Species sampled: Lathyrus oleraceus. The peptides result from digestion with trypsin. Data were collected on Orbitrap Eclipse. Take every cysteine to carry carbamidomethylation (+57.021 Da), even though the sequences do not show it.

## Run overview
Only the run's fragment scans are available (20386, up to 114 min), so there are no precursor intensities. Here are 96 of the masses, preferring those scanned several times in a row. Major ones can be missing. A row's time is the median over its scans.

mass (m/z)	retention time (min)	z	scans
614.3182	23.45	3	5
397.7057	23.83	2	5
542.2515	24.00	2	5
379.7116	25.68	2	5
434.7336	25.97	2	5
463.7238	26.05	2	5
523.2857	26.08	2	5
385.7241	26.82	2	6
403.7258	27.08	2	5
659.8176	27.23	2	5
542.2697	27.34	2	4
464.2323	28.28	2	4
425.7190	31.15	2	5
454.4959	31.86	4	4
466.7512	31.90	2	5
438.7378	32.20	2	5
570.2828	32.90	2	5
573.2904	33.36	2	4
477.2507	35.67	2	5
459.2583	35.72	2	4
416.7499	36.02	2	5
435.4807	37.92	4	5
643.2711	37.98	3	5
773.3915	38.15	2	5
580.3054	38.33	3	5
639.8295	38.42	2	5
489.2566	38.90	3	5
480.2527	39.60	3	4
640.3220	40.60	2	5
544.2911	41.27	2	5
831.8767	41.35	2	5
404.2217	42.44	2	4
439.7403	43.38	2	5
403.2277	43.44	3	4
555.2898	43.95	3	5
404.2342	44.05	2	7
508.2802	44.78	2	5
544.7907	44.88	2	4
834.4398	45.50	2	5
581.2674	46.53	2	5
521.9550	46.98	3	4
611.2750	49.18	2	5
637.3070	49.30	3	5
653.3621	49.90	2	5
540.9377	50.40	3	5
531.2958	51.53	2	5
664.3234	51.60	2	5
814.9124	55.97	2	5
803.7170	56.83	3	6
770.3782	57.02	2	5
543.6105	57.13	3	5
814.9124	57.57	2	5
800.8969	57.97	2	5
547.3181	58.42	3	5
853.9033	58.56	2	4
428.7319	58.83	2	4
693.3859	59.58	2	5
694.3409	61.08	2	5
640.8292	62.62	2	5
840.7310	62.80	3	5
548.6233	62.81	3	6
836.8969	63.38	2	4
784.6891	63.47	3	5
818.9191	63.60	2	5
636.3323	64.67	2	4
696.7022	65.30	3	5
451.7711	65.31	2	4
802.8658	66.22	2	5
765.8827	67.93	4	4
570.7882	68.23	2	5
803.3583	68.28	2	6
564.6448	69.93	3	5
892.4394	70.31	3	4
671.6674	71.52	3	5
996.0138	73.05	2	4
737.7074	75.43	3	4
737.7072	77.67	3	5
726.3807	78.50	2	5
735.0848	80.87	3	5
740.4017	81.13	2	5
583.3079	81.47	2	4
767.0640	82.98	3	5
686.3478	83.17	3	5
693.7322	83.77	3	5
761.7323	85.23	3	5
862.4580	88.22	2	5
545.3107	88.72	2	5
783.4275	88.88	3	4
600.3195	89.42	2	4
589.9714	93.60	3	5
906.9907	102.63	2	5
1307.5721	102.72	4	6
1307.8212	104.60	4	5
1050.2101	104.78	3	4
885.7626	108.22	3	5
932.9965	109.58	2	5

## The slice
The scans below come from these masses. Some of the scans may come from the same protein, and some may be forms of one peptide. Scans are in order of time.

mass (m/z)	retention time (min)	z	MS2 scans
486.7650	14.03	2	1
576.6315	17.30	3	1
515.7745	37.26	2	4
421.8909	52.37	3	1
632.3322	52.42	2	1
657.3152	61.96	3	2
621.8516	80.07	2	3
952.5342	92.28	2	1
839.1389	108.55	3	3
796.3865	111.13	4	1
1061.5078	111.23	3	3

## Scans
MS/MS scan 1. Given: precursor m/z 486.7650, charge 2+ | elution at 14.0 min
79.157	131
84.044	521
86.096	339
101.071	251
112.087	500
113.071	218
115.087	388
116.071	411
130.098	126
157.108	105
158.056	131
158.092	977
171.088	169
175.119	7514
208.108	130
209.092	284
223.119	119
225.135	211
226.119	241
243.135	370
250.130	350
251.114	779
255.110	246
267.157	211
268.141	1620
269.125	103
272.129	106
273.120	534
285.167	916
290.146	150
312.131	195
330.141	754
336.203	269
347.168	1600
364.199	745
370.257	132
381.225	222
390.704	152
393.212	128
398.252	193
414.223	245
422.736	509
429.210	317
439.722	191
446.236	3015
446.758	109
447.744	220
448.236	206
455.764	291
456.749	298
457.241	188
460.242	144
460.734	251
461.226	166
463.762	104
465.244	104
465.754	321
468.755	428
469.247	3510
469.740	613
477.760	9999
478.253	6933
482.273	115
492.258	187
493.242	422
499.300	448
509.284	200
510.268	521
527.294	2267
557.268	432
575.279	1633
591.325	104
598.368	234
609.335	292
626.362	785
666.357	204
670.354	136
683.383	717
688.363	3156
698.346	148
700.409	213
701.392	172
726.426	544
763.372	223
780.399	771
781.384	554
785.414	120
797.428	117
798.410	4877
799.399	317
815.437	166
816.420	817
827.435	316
Candidate peptides:
- QRLEVGDR (confident)
Protein: Protein TIC110, chloroplastic (TIC110, O24303)
Labelled peaks: 84.044: immonium E-H2O, 86.096: immonium L/I, 101.071: a1+, 112.087: immonium R-NH3, 157.108: y1-H2O+, 158.092: y1-NH3+, 175.119: y1+, 243.135: internal LE, 267.157: b2-H2O+, 268.141: b2-NH3+, 273.120: y2-NH3+, 285.167: b2+, 290.146: y2+, 330.141: y3-NH3+, 347.168: y3+, 370.257: a3+, 381.225: b3-NH3+, 390.704: b7-H2O++, 398.252: b3+, 414.223: y7-NH3++, 422.736: y7++, 429.210: y4-NH3+, 446.236: y4+, 477.760: precursor-H2O++, 478.253: precursor-NH3++, 499.300: a4+, 509.284: b4-H2O+, 510.268: b4-NH3+, 527.294: b4+, 557.268: y5-H2O+, 575.279: y5+, 598.368: a5+, 609.335: b5-NH3+, 626.362: b5+, 666.357: b6-NH3+, 670.354: y6-H2O+, 683.383: b6+, 688.363: y6+, 780.399: b7-H2O+, 781.384: b7-NH3+, 798.410: b7+, 827.435: y7-NH3+

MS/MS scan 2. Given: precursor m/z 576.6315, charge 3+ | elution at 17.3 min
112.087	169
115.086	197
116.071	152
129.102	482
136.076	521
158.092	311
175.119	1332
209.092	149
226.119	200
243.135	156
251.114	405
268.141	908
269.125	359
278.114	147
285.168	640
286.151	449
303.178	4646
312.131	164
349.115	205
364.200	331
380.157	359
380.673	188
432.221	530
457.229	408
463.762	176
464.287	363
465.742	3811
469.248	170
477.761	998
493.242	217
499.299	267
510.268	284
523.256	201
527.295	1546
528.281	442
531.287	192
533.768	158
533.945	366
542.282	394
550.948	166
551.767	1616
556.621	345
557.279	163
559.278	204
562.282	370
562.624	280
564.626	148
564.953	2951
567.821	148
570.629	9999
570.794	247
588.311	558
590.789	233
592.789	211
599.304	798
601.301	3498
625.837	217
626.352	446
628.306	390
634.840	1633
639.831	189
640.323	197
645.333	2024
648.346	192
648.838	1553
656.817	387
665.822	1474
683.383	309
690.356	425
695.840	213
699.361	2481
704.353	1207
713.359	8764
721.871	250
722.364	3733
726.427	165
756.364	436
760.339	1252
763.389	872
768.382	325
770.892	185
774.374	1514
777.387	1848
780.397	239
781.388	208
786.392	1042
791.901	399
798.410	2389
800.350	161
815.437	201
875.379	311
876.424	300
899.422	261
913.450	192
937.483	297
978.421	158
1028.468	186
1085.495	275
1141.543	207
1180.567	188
Compared with scan 1, this peptide measures about 755.36 Da heavier. Shared peaks include scan 1's b2+, b4+, b6+, b7+ and y1+.
Candidate peptides:
- QRLEVGDREGGVEQR (confident)
Protein: Protein TIC110, chloroplastic (TIC110, O24303)
Labelled peaks: 112.087: immonium R-NH3, 158.092: y1-NH3+, 175.119: y1+, 243.135: internal LE, 268.141: b2-NH3+, 285.168: b2+, 286.151: y2-NH3+, 303.178: y2+, 432.221: y3+, 457.229: y8-NH3++, 465.742: y8++, 469.248: b8-NH3++, 477.761: b8++, 499.299: a4+, 510.268: b4-NH3+, 523.256: y9++, 527.295: b4+, 531.287: y4+, 533.768: b9-NH3++, 533.945: y14+++, 542.282: b9++, 551.767: y10++, 562.282: b10-NH3++, 570.629: precursor-H2O+++, 570.794: b10++, 588.311: y5+, 590.789: b11-NH3++, 592.789: y11-NH3++, 599.304: b11++, 601.301: y11++, 628.306: y6-NH3+, 639.831: b12-H2O++, 640.323: b12-NH3++, 645.333: y6+, 648.838: b12++, 656.817: y12-H2O++, 665.822: y12++, 683.383: b6+, 704.353: b13-H2O++, 713.359: b13++, 722.364: y13++, 756.364: y7-H2O+, 768.382: b14-H2O++, 774.374: y7+, 777.387: b14++, 780.397: b7-H2O+, 781.388: b7-NH3+, 791.901: y14-NH3++, 798.410: b7+, 913.450: y8-NH3+, 937.483: b8-NH3+, 1085.495: y10-NH3+, 1180.567: b11-NH3+

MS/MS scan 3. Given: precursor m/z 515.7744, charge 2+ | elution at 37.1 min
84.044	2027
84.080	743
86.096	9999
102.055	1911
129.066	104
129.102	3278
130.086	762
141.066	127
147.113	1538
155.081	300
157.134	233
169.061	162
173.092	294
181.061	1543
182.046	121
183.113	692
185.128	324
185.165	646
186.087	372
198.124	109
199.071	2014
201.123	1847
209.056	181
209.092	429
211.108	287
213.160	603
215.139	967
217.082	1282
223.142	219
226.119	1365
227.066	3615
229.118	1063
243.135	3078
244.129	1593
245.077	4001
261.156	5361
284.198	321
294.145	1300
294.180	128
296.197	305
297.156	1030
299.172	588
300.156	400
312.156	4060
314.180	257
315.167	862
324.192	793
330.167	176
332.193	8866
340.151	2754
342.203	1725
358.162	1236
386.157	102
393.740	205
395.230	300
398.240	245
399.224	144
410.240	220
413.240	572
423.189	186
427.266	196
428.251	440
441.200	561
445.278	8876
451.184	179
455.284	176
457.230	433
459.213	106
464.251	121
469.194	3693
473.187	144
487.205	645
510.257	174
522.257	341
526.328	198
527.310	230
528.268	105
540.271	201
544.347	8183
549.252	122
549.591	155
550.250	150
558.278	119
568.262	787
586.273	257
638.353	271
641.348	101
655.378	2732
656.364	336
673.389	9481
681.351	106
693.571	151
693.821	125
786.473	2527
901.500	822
Candidate peptides:
- EDIEVIANK (confident)
Protein: Protein TIC110, chloroplastic (TIC110, O24303)
Labelled peaks: 84.044: immonium E-H2O, 84.080: immonium K-NH3, 86.096: immonium L/I, 102.055: a1+, 129.102: y1-H2O+, 130.086: y1-NH3+, 147.113: y1+, 157.134: internal IA-CO, 185.128: internal IA, 185.165: internal VI-CO, 186.087: internal AN, 201.123: internal DI-CO, 213.160: internal VI, 215.139: internal IE-CO, 217.082: a2+, 223.142: y4++, 227.066: b2-H2O+, 229.118: internal DI, 243.135: internal IE, 244.129: y2-NH3+, 245.077: b2+, 261.156: y2+, 284.198: internal VIA, 299.172: internal IAN, 314.180: y3-H2O+, 315.167: y3-NH3+, 324.192: internal IEV-H2O, 330.167: a3+, 332.193: y3+, 340.151: b3-H2O+, 342.203: internal IEV, 358.162: b3+, 393.740: y7++, 398.240: internal VIAN, 413.240: internal EVIA, 427.266: y4-H2O+, 428.251: y4-NH3+, 445.278: y4+, 455.284: internal IEVI, 457.230: internal DIEV, 469.194: b4-H2O+, 487.205: b4+, 544.347: y5+, 558.278: a5+, 568.262: b5-H2O+, 586.273: b5+, 655.378: y6-H2O+, 656.364: y6-NH3+, 673.389: y6+, 681.351: b6-H2O+, 786.473: y7+, 901.500: y8+

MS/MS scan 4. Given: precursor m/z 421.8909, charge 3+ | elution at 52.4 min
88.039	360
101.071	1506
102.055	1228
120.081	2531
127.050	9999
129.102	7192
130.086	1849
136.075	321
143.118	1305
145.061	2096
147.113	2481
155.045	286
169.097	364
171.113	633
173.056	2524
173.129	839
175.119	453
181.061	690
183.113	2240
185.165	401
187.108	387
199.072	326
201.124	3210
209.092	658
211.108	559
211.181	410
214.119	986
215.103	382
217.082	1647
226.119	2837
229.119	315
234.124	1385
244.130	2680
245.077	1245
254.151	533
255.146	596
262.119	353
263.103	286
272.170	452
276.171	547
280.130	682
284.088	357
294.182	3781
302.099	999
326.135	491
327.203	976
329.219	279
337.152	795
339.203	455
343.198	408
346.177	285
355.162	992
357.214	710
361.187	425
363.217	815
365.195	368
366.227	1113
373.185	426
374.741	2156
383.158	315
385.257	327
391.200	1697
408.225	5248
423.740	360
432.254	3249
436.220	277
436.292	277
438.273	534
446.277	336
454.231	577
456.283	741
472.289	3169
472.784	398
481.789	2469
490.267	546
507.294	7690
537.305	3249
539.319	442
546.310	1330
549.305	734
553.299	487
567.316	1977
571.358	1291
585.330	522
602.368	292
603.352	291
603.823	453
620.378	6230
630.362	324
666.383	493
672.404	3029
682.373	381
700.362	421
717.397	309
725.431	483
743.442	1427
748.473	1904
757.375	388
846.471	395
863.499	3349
Candidate peptides:
- GDEVDKIVNFK (confident)
Protein: Protein TIC110, chloroplastic (TIC110, O24303)
Labelled peaks: 88.039: immonium D, 102.055: immonium E, 120.081: immonium F, 129.102: y1-H2O+, 130.086: y1-NH3+, 145.061: a2+, 147.113: y1+, 155.045: b2-H2O+, 173.056: b2+, 187.108: internal VD-CO, 201.124: internal EV-CO, 211.108: internal EV-H2O, 214.119: internal VN, 215.103: internal VD, 217.082: internal DE-CO, 229.119: internal EV, 234.124: internal NF-CO, 244.130: internal DK, 245.077: internal DE, 254.151: y4++, 262.119: internal NF, 276.171: y2-H2O+, 284.088: b3-H2O+, 294.182: y2+, 302.099: b3+, 327.203: internal IVN, 343.198: internal VDK, 357.214: internal DKI, 361.187: internal VNF, 366.227: y6-NH3++, 374.741: y6++, 383.158: b4-H2O+, 391.200: y3-NH3+, 408.225: y3+, 423.740: y7-NH3++, 432.254: y7++, 456.283: internal VDKI, 472.784: y8-H2O++, 481.789: y8++, 490.267: y4-NH3+, 507.294: y4+, 537.305: y9-H2O++, 546.310: y9++, 603.352: y5-NH3+, 603.823: y10++, 620.378: y5+, 748.473: y6+, 757.375: b7+, 846.471: y7-NH3+, 863.499: y7+

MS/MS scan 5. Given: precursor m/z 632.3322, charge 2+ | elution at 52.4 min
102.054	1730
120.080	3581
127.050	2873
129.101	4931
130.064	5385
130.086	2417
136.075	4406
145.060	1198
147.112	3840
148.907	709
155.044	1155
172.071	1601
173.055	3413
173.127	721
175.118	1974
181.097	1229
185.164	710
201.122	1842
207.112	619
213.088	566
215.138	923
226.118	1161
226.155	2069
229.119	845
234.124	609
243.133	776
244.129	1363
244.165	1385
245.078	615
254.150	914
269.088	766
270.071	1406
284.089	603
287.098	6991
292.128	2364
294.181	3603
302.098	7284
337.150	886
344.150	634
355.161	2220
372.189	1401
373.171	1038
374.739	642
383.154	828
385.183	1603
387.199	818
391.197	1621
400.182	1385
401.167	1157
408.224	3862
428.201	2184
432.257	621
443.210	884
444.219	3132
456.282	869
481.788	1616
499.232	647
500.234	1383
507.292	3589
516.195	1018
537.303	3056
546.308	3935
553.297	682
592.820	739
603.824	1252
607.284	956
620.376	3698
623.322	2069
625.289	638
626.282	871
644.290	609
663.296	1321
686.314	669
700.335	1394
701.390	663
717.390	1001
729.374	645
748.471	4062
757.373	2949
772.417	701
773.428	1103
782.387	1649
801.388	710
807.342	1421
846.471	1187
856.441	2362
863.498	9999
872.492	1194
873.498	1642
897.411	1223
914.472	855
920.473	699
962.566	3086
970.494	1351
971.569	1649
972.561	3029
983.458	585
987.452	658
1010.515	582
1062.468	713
The same neutral mass as scan 4, in a different charge state and at about the same time. Recurring here: that scan's y5+, y6+, y6++, y7+, y7++, y8++, y9++ and y10++.
Candidate peptides:
- GDEVDKIVNFK (confident)
Protein: Protein TIC110, chloroplastic (TIC110, O24303)
Labelled peaks: 102.054: immonium E, 120.080: immonium F, 129.101: y1-H2O+, 130.086: y1-NH3+, 145.060: a2+, 147.112: y1+, 155.044: b2-H2O+, 173.055: b2+, 201.122: internal EV-CO, 229.119: internal EV, 244.129: internal DK, 245.078: internal DE, 284.089: b3-H2O+, 294.181: y2+, 302.098: b3+, 373.171: a4+, 374.739: y6++, 383.154: b4-H2O+, 391.197: y3-NH3+, 401.167: b4+, 408.224: y3+, 432.257: y7++, 456.282: internal VDKI, 481.788: y8++, 507.292: y4+, 516.195: b5+, 537.303: y9-H2O++, 546.308: y9++, 603.824: y10++, 620.376: y5+, 623.322: precursor-H2O++, 626.282: b6-H2O+, 644.290: b6+, 729.374: a7+, 748.471: y6+, 757.373: b7+, 846.471: y7-NH3+, 856.441: b8+, 863.498: y7+, 962.566: y8+

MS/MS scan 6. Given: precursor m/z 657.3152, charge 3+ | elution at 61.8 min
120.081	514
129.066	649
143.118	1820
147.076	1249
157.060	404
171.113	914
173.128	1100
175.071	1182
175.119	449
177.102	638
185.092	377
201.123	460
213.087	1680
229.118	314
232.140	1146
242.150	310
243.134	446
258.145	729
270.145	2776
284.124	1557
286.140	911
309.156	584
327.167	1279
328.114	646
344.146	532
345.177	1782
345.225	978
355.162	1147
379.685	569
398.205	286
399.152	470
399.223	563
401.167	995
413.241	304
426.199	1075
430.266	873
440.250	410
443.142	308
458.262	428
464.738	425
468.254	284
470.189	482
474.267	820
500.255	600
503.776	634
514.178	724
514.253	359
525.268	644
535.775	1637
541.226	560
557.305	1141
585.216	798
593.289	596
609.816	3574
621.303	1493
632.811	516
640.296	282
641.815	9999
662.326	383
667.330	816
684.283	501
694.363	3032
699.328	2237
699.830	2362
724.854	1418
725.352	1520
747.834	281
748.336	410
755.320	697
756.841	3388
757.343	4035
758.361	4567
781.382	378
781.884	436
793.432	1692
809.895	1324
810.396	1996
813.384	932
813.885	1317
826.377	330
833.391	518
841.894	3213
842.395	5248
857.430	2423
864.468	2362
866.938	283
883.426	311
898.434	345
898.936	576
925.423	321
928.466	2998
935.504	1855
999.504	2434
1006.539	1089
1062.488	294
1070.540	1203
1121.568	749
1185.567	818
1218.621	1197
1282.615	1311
Candidate peptides:
- SSLGLDDPDAAAVHM[Oxidation]EIGR (confident)
Protein: Protein TIC110, chloroplastic (TIC110, O24303)
Labelled peaks: 143.118: internal LG-CO, 147.076: a2+, 157.060: b2-H2O+, 171.113: internal LG, 173.128: internal SL-CO, 175.071: b2+, 175.119: y1+, 185.092: internal DP-CO, 201.123: internal SL, 213.087: internal DP, 229.118: internal LD, 232.140: y2+, 242.150: internal AAV, 243.134: internal EI, 258.145: internal SLG, 270.145: b3-H2O+, 284.124: internal PDA, 286.140: internal GLD, 327.167: b4-H2O+, 328.114: internal DDP, 344.146: internal LDD, 345.177: b4+, 345.225: y3+, 355.162: internal PDAA, 379.685: y6++, 399.152: internal DPDA, 399.223: internal LGLD, 401.167: internal GLDD, 426.199: internal PDAAA, 430.266: a5+, 440.250: b5-H2O+, 443.142: internal DDPD, 458.262: b5+, 464.738: y8++, 468.254: y9-CH4SO++, 474.267: y4+, 500.255: y9++, 503.776: y10-CH4SO++, 525.268: internal PDAAAV, 535.775: y10++, 557.305: y5-CH4SO+, 593.289: y11++, 609.816: y12-CH4SO++, 621.303: y5+, 632.811: y12-H2O++, 641.815: y12++, 667.330: y13-CH4SO++, 694.363: y6-CH4SO+, 699.328: y13++, 699.830: y13++ iso1, 747.834: y14-H2O++, 748.336: y14-H2O++ iso1, 756.841: y14++, 757.343: y14++ iso1, 758.361: y6+, 781.382: y15-CH4SO++, 781.884: y15-CH4SO++ iso1, 793.432: y7-CH4SO+, 809.895: y16-CH4SO++, 810.396: y16-CH4SO++ iso1, 813.384: y15++, 813.885: y15++ iso1, 841.894: y16++, 842.395: y16++ iso1, 857.430: y7+, 864.468: y8-CH4SO+, 898.434: y17++, 898.936: y17++ iso1, 928.466: y8+, 935.504: y9-CH4SO+, 999.504: y9+, 1006.539: y10-CH4SO+, 1070.540: y10+, 1121.568: y11-CH4SO+, 1185.567: y11+, 1218.621: y12-CH4SO+, 1282.615: y12+

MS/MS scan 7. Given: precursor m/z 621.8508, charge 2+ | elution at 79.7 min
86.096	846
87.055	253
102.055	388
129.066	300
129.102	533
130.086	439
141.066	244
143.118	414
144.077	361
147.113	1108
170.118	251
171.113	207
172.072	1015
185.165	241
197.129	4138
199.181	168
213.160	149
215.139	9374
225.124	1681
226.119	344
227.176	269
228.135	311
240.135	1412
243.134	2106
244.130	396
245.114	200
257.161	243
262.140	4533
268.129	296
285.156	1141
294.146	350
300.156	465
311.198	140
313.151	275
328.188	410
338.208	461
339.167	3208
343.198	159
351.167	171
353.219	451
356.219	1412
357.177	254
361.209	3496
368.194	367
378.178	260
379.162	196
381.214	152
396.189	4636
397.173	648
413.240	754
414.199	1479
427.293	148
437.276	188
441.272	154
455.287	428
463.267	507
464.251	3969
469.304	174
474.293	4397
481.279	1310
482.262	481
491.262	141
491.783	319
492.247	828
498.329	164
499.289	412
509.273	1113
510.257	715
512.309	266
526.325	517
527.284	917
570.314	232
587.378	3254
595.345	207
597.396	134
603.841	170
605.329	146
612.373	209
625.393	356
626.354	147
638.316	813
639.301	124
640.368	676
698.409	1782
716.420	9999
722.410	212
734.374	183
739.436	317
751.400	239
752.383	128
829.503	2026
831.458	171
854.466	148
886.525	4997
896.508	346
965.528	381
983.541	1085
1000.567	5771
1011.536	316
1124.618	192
Candidate peptides:
- ELNGIEILVDK (confident)
Protein: Protein TIC110, chloroplastic (TIC110, O24303)
Labelled peaks: 86.096: immonium L/I, 87.055: immonium N, 102.055: a1+, 129.102: y1-H2O+, 130.086: y1-NH3+, 143.118: internal GI-CO, 144.077: internal NG-CO, 147.113: y1+, 171.113: internal GI, 172.072: internal NG, 185.165: internal LV-CO, 199.181: internal IL-CO, 213.160: internal LV, 215.139: a2+, 225.124: b2-H2O+, 227.176: internal IL, 228.135: internal LN, 243.134: b2+, 244.130: y2-H2O+, 245.114: y2-NH3+, 262.140: y2+, 285.156: internal LNG, 300.156: internal GIE, 328.188: internal LVD, 338.208: internal IEI-H2O, 339.167: b3-H2O+, 343.198: y3-H2O+, 356.219: internal IEI, 357.177: b3+, 361.209: y3+, 396.189: b4-H2O+, 397.173: b4-NH3+, 413.240: internal GIEI, 414.199: b4+, 441.272: internal ILVD, 455.287: internal EILV, 469.304: internal IEIL, 474.293: y4+, 491.783: y9-H2O++, 499.289: a5+, 509.273: b5-H2O+, 510.257: b5-NH3+, 527.284: b5+, 587.378: y5+, 638.316: b6-H2O+, 639.301: b6-NH3+, 698.409: y6-H2O+, 716.420: y6+, 751.400: b7-H2O+, 752.383: b7-NH3+, 829.503: y7+, 886.525: y8+, 983.541: y9-NH3+, 1000.567: y9+

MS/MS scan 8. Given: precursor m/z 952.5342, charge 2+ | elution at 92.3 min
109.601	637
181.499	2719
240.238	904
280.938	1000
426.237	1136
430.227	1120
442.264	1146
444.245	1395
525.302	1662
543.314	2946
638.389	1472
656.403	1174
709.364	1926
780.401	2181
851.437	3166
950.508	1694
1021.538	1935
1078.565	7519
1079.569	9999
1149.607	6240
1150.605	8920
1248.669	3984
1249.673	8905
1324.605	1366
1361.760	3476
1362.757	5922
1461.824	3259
Candidate peptides:
- LATSAVIVAGAVAAGYGLGSR (confident)
Protein: Protein TIC110, chloroplastic (TIC110, O24303)
Labelled peaks: 426.237: b5-H2O+, 444.245: b5+, 525.302: b6-H2O+, 543.314: b6+, 638.389: b7-H2O+, 656.403: b7+, 709.364: y7+, 780.401: y8+, 851.437: y9+, 950.508: y10+, 1021.538: y11+, 1078.565: y12+, 1079.569: y12+ iso1, 1149.607: y13+, 1248.669: y14+, 1361.760: y15+

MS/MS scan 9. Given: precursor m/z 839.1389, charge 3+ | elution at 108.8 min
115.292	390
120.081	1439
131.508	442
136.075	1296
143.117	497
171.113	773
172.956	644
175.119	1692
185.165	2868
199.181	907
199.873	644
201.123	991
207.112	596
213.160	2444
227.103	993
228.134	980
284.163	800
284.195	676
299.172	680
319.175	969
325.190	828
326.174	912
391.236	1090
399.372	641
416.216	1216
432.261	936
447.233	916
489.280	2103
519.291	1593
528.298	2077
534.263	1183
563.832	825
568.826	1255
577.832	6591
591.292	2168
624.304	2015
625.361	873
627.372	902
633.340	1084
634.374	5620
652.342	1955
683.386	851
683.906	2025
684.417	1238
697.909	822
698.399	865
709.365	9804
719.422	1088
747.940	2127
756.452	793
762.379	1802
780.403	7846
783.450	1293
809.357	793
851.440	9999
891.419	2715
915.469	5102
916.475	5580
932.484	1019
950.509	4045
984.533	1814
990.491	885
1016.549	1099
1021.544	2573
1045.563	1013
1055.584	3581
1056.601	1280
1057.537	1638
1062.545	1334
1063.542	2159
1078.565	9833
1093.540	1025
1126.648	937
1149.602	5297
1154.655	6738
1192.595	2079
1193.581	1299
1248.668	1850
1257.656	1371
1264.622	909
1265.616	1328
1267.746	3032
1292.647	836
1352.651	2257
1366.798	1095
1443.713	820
Against scan 8, this peptide measures about 611.34 Da heavier. Recurring here: that scan's y7+, y8+, y9+, y10+, y11+, y12+, y13+ and y14+. Shifted by that mass: scan 8's b5+ to 1055.584 (b11+ here), b6+ to 1154.655 (b12+ here), b7+ to 1267.746 (b13+ here).
Candidate peptides:
- LSSPARLATSAVIVAGAVAAGYGLGSR (confident)
Protein: Protein TIC110, chloroplastic (TIC110, O24303)
Labelled peaks: 136.075: immonium Y, 143.117: internal AV-CO, 171.113: internal AV, 175.119: y1+, 185.165: internal VI-CO, 201.123: b2+, 213.160: internal VI, 228.134: internal VAG, 284.195: internal AVI, 299.172: internal VAGA, 319.175: y3+, 432.261: y4+, 489.280: y5+, 519.291: b11-H2O++, 528.298: b11++, 568.826: b12-H2O++, 577.832: b12++, 625.361: b13-H2O++, 634.374: b13++, 652.342: y6+, 683.906: b14++, 709.365: y7+, 719.422: b15++, 747.940: b16++, 780.403: y8+, 783.450: b17++, 851.440: y9+, 950.509: y10+, 1021.544: y11+, 1055.584: b11+, 1078.565: y12+, 1149.602: y13+, 1154.655: b12+, 1248.668: y14+, 1267.746: b13+, 1366.798: b14+

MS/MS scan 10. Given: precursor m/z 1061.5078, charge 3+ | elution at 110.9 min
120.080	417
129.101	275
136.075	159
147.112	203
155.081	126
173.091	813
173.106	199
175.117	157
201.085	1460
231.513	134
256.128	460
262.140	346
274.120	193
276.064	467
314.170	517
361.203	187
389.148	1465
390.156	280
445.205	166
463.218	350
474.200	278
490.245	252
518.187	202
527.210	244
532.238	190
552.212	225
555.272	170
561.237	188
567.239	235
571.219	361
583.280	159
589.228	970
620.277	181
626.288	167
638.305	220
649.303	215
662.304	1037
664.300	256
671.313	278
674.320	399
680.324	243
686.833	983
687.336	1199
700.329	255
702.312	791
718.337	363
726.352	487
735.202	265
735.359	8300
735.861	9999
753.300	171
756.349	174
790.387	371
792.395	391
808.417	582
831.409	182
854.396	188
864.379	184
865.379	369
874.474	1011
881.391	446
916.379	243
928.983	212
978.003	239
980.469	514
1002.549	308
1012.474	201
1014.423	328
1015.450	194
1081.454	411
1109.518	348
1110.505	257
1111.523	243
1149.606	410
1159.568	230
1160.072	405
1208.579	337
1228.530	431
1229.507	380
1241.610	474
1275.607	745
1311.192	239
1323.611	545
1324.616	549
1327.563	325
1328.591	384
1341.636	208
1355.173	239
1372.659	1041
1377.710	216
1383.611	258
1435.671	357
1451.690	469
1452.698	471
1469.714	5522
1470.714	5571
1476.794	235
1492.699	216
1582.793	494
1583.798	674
Candidate peptides:
- AEICDIYSEFVSSVIPPGGEELKGDEVDK (confident)
Protein: Protein TIC110, chloroplastic (TIC110, O24303)
Labelled peaks: 120.080: immonium F, 129.101: y1-H2O+, 136.075: immonium Y, 147.112: y1+, 155.081: internal PG, 173.091: a2+, 201.085: b2+, 262.140: y2+, 274.120: internal IC, 276.064: internal CD, 314.170: b3+, 361.203: y3+, 389.148: internal ICD, 463.218: internal SEFV, 474.200: b4+, 490.245: y4+, 527.210: internal YSEF, 552.212: internal CDIY, 561.237: a5+, 567.239: internal PPGGEE, 571.219: b5-H2O+, 589.228: b5+, 638.305: y12++, 662.304: y6+, 674.320: a6+, 686.833: y13++, 687.336: y13++ iso1, 702.312: b6+, 726.352: y14-H2O++, 735.359: y14++, 735.861: y14++ iso1, 790.387: y7+, 865.379: b7+, 978.003: y19++, 1081.454: b9+, 1159.568: y22++, 1160.072: y22++ iso1, 1228.530: b10+, 1275.607: y12+, 1327.563: b11+, 1355.173: y25++, 1372.659: y13+, 1451.690: y14-H2O+, 1452.698: y14-NH3+, 1469.714: y14+, 1470.714: y14+ iso1, 1582.793: y15+, 1583.798: y15+ iso1

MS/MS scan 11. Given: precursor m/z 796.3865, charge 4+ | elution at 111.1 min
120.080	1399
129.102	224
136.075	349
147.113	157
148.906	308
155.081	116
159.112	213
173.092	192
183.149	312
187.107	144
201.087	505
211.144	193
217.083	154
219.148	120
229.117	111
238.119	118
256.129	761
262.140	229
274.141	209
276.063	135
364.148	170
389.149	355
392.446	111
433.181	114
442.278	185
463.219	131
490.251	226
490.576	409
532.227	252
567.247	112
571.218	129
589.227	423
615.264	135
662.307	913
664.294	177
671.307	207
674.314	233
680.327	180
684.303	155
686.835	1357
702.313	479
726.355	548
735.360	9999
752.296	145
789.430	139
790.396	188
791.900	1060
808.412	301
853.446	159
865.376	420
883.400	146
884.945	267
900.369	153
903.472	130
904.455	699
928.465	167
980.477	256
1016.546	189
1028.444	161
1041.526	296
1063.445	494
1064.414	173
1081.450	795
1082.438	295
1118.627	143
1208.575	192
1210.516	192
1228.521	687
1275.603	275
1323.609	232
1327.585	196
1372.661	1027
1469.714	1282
Same neutral mass as scan 10, at another charge and at about the same time. The peaks in common include scan 10's y2+, y4+, y7+, y12+, y13+, y13++, y14+ and y14++.
Candidate peptides:
- AEICDIYSEFVSSVIPPGGEELKGDEVDK (confident)
Protein: Protein TIC110, chloroplastic (TIC110, O24303)
Labelled peaks: 120.080: immonium F, 129.102: y1-H2O+, 136.075: immonium Y, 147.113: y1+, 155.081: internal PG, 159.112: internal VS-CO, 173.092: a2+, 183.149: internal IP-CO, 187.107: internal VS, 201.087: b2+, 211.144: internal IP, 217.083: internal SE, 229.117: internal DI, 256.129: internal VSS-H2O, 262.140: y2+, 274.141: internal VSS, 276.063: internal CD, 364.148: internal SEF, 389.149: internal ICD, 463.219: internal SEFV, 490.251: y4+, 490.576: y14+++, 571.218: b5-H2O+, 589.227: b5+, 674.314: a6+, 684.303: b6-H2O+, 686.835: y13++, 702.313: b6+, 726.355: y14-H2O++, 735.360: y14++, 790.396: y7+, 791.900: y15++, 865.376: b7+, 884.945: y17++, 903.472: y8+, 928.465: y18++, 1063.445: b9-H2O+, 1081.450: b9+, 1210.516: b10-H2O+, 1228.521: b10+, 1275.603: y12+, 1327.585: b11+, 1372.661: y13+, 1469.714: y14+

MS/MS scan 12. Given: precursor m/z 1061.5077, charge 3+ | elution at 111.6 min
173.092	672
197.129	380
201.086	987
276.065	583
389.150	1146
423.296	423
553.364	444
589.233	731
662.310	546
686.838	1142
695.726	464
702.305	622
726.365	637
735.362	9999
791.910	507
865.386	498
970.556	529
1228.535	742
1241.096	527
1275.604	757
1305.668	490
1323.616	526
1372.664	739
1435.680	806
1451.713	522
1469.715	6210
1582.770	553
Same precursor as scan 10. Recurring here: that scan's b10+, y6+, y12+, y13+, y13++, y14+, y14++ and y15+.
Candidate peptides:
- AEICDIYSEFVSSVIPPGGEELKGDEVDK (probable)
Protein: Protein TIC110, chloroplastic (TIC110, O24303)
Labelled peaks: 173.092: a2+, 201.086: b2+, 276.065: internal CD, 389.150: internal ICD, 589.233: b5+, 662.310: y6+, 686.838: y13++, 702.305: b6+, 726.365: y14-H2O++, 735.362: y14++, 791.910: y15++, 865.386: b7+, 1228.535: b10+, 1241.096: y23++, 1275.604: y12+, 1372.664: y13+, 1451.713: y14-H2O+, 1469.715: y14+, 1582.770: y15+

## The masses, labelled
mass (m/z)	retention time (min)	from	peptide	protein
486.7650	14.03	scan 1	QRLEVGDR	TIC110
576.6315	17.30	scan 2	QRLEVGDREGGVEQR	TIC110
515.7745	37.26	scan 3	EDIEVIANK	TIC110
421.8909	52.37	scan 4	GDEVDKIVNFK	TIC110
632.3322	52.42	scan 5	GDEVDKIVNFK	TIC110
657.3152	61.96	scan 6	SSLGLDDPDAAAVHM[Oxidation]EIGR	TIC110
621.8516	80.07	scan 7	ELNGIEILVDK	TIC110
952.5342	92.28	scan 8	LATSAVIVAGAVAAGYGLGSR	TIC110
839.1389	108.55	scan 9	LSSPARLATSAVIVAGAVAAGYGLGSR	TIC110
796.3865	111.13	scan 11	AEICDIYSEFVSSVIPPGGEELKGDEVDK	TIC110
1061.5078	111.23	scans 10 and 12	AEICDIYSEFVSSVIPPGGEELKGDEVDK	TIC110

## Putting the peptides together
- Scans 1, 2, 3, 4, 5, 6, 7, 8, 9, 10, 11 and 12: 9 peptides of Protein TIC110, chloroplastic (TIC110, O24303). These scans cover residues 57-94, 148-156, 168-220 and 225-239 of its 996 residues.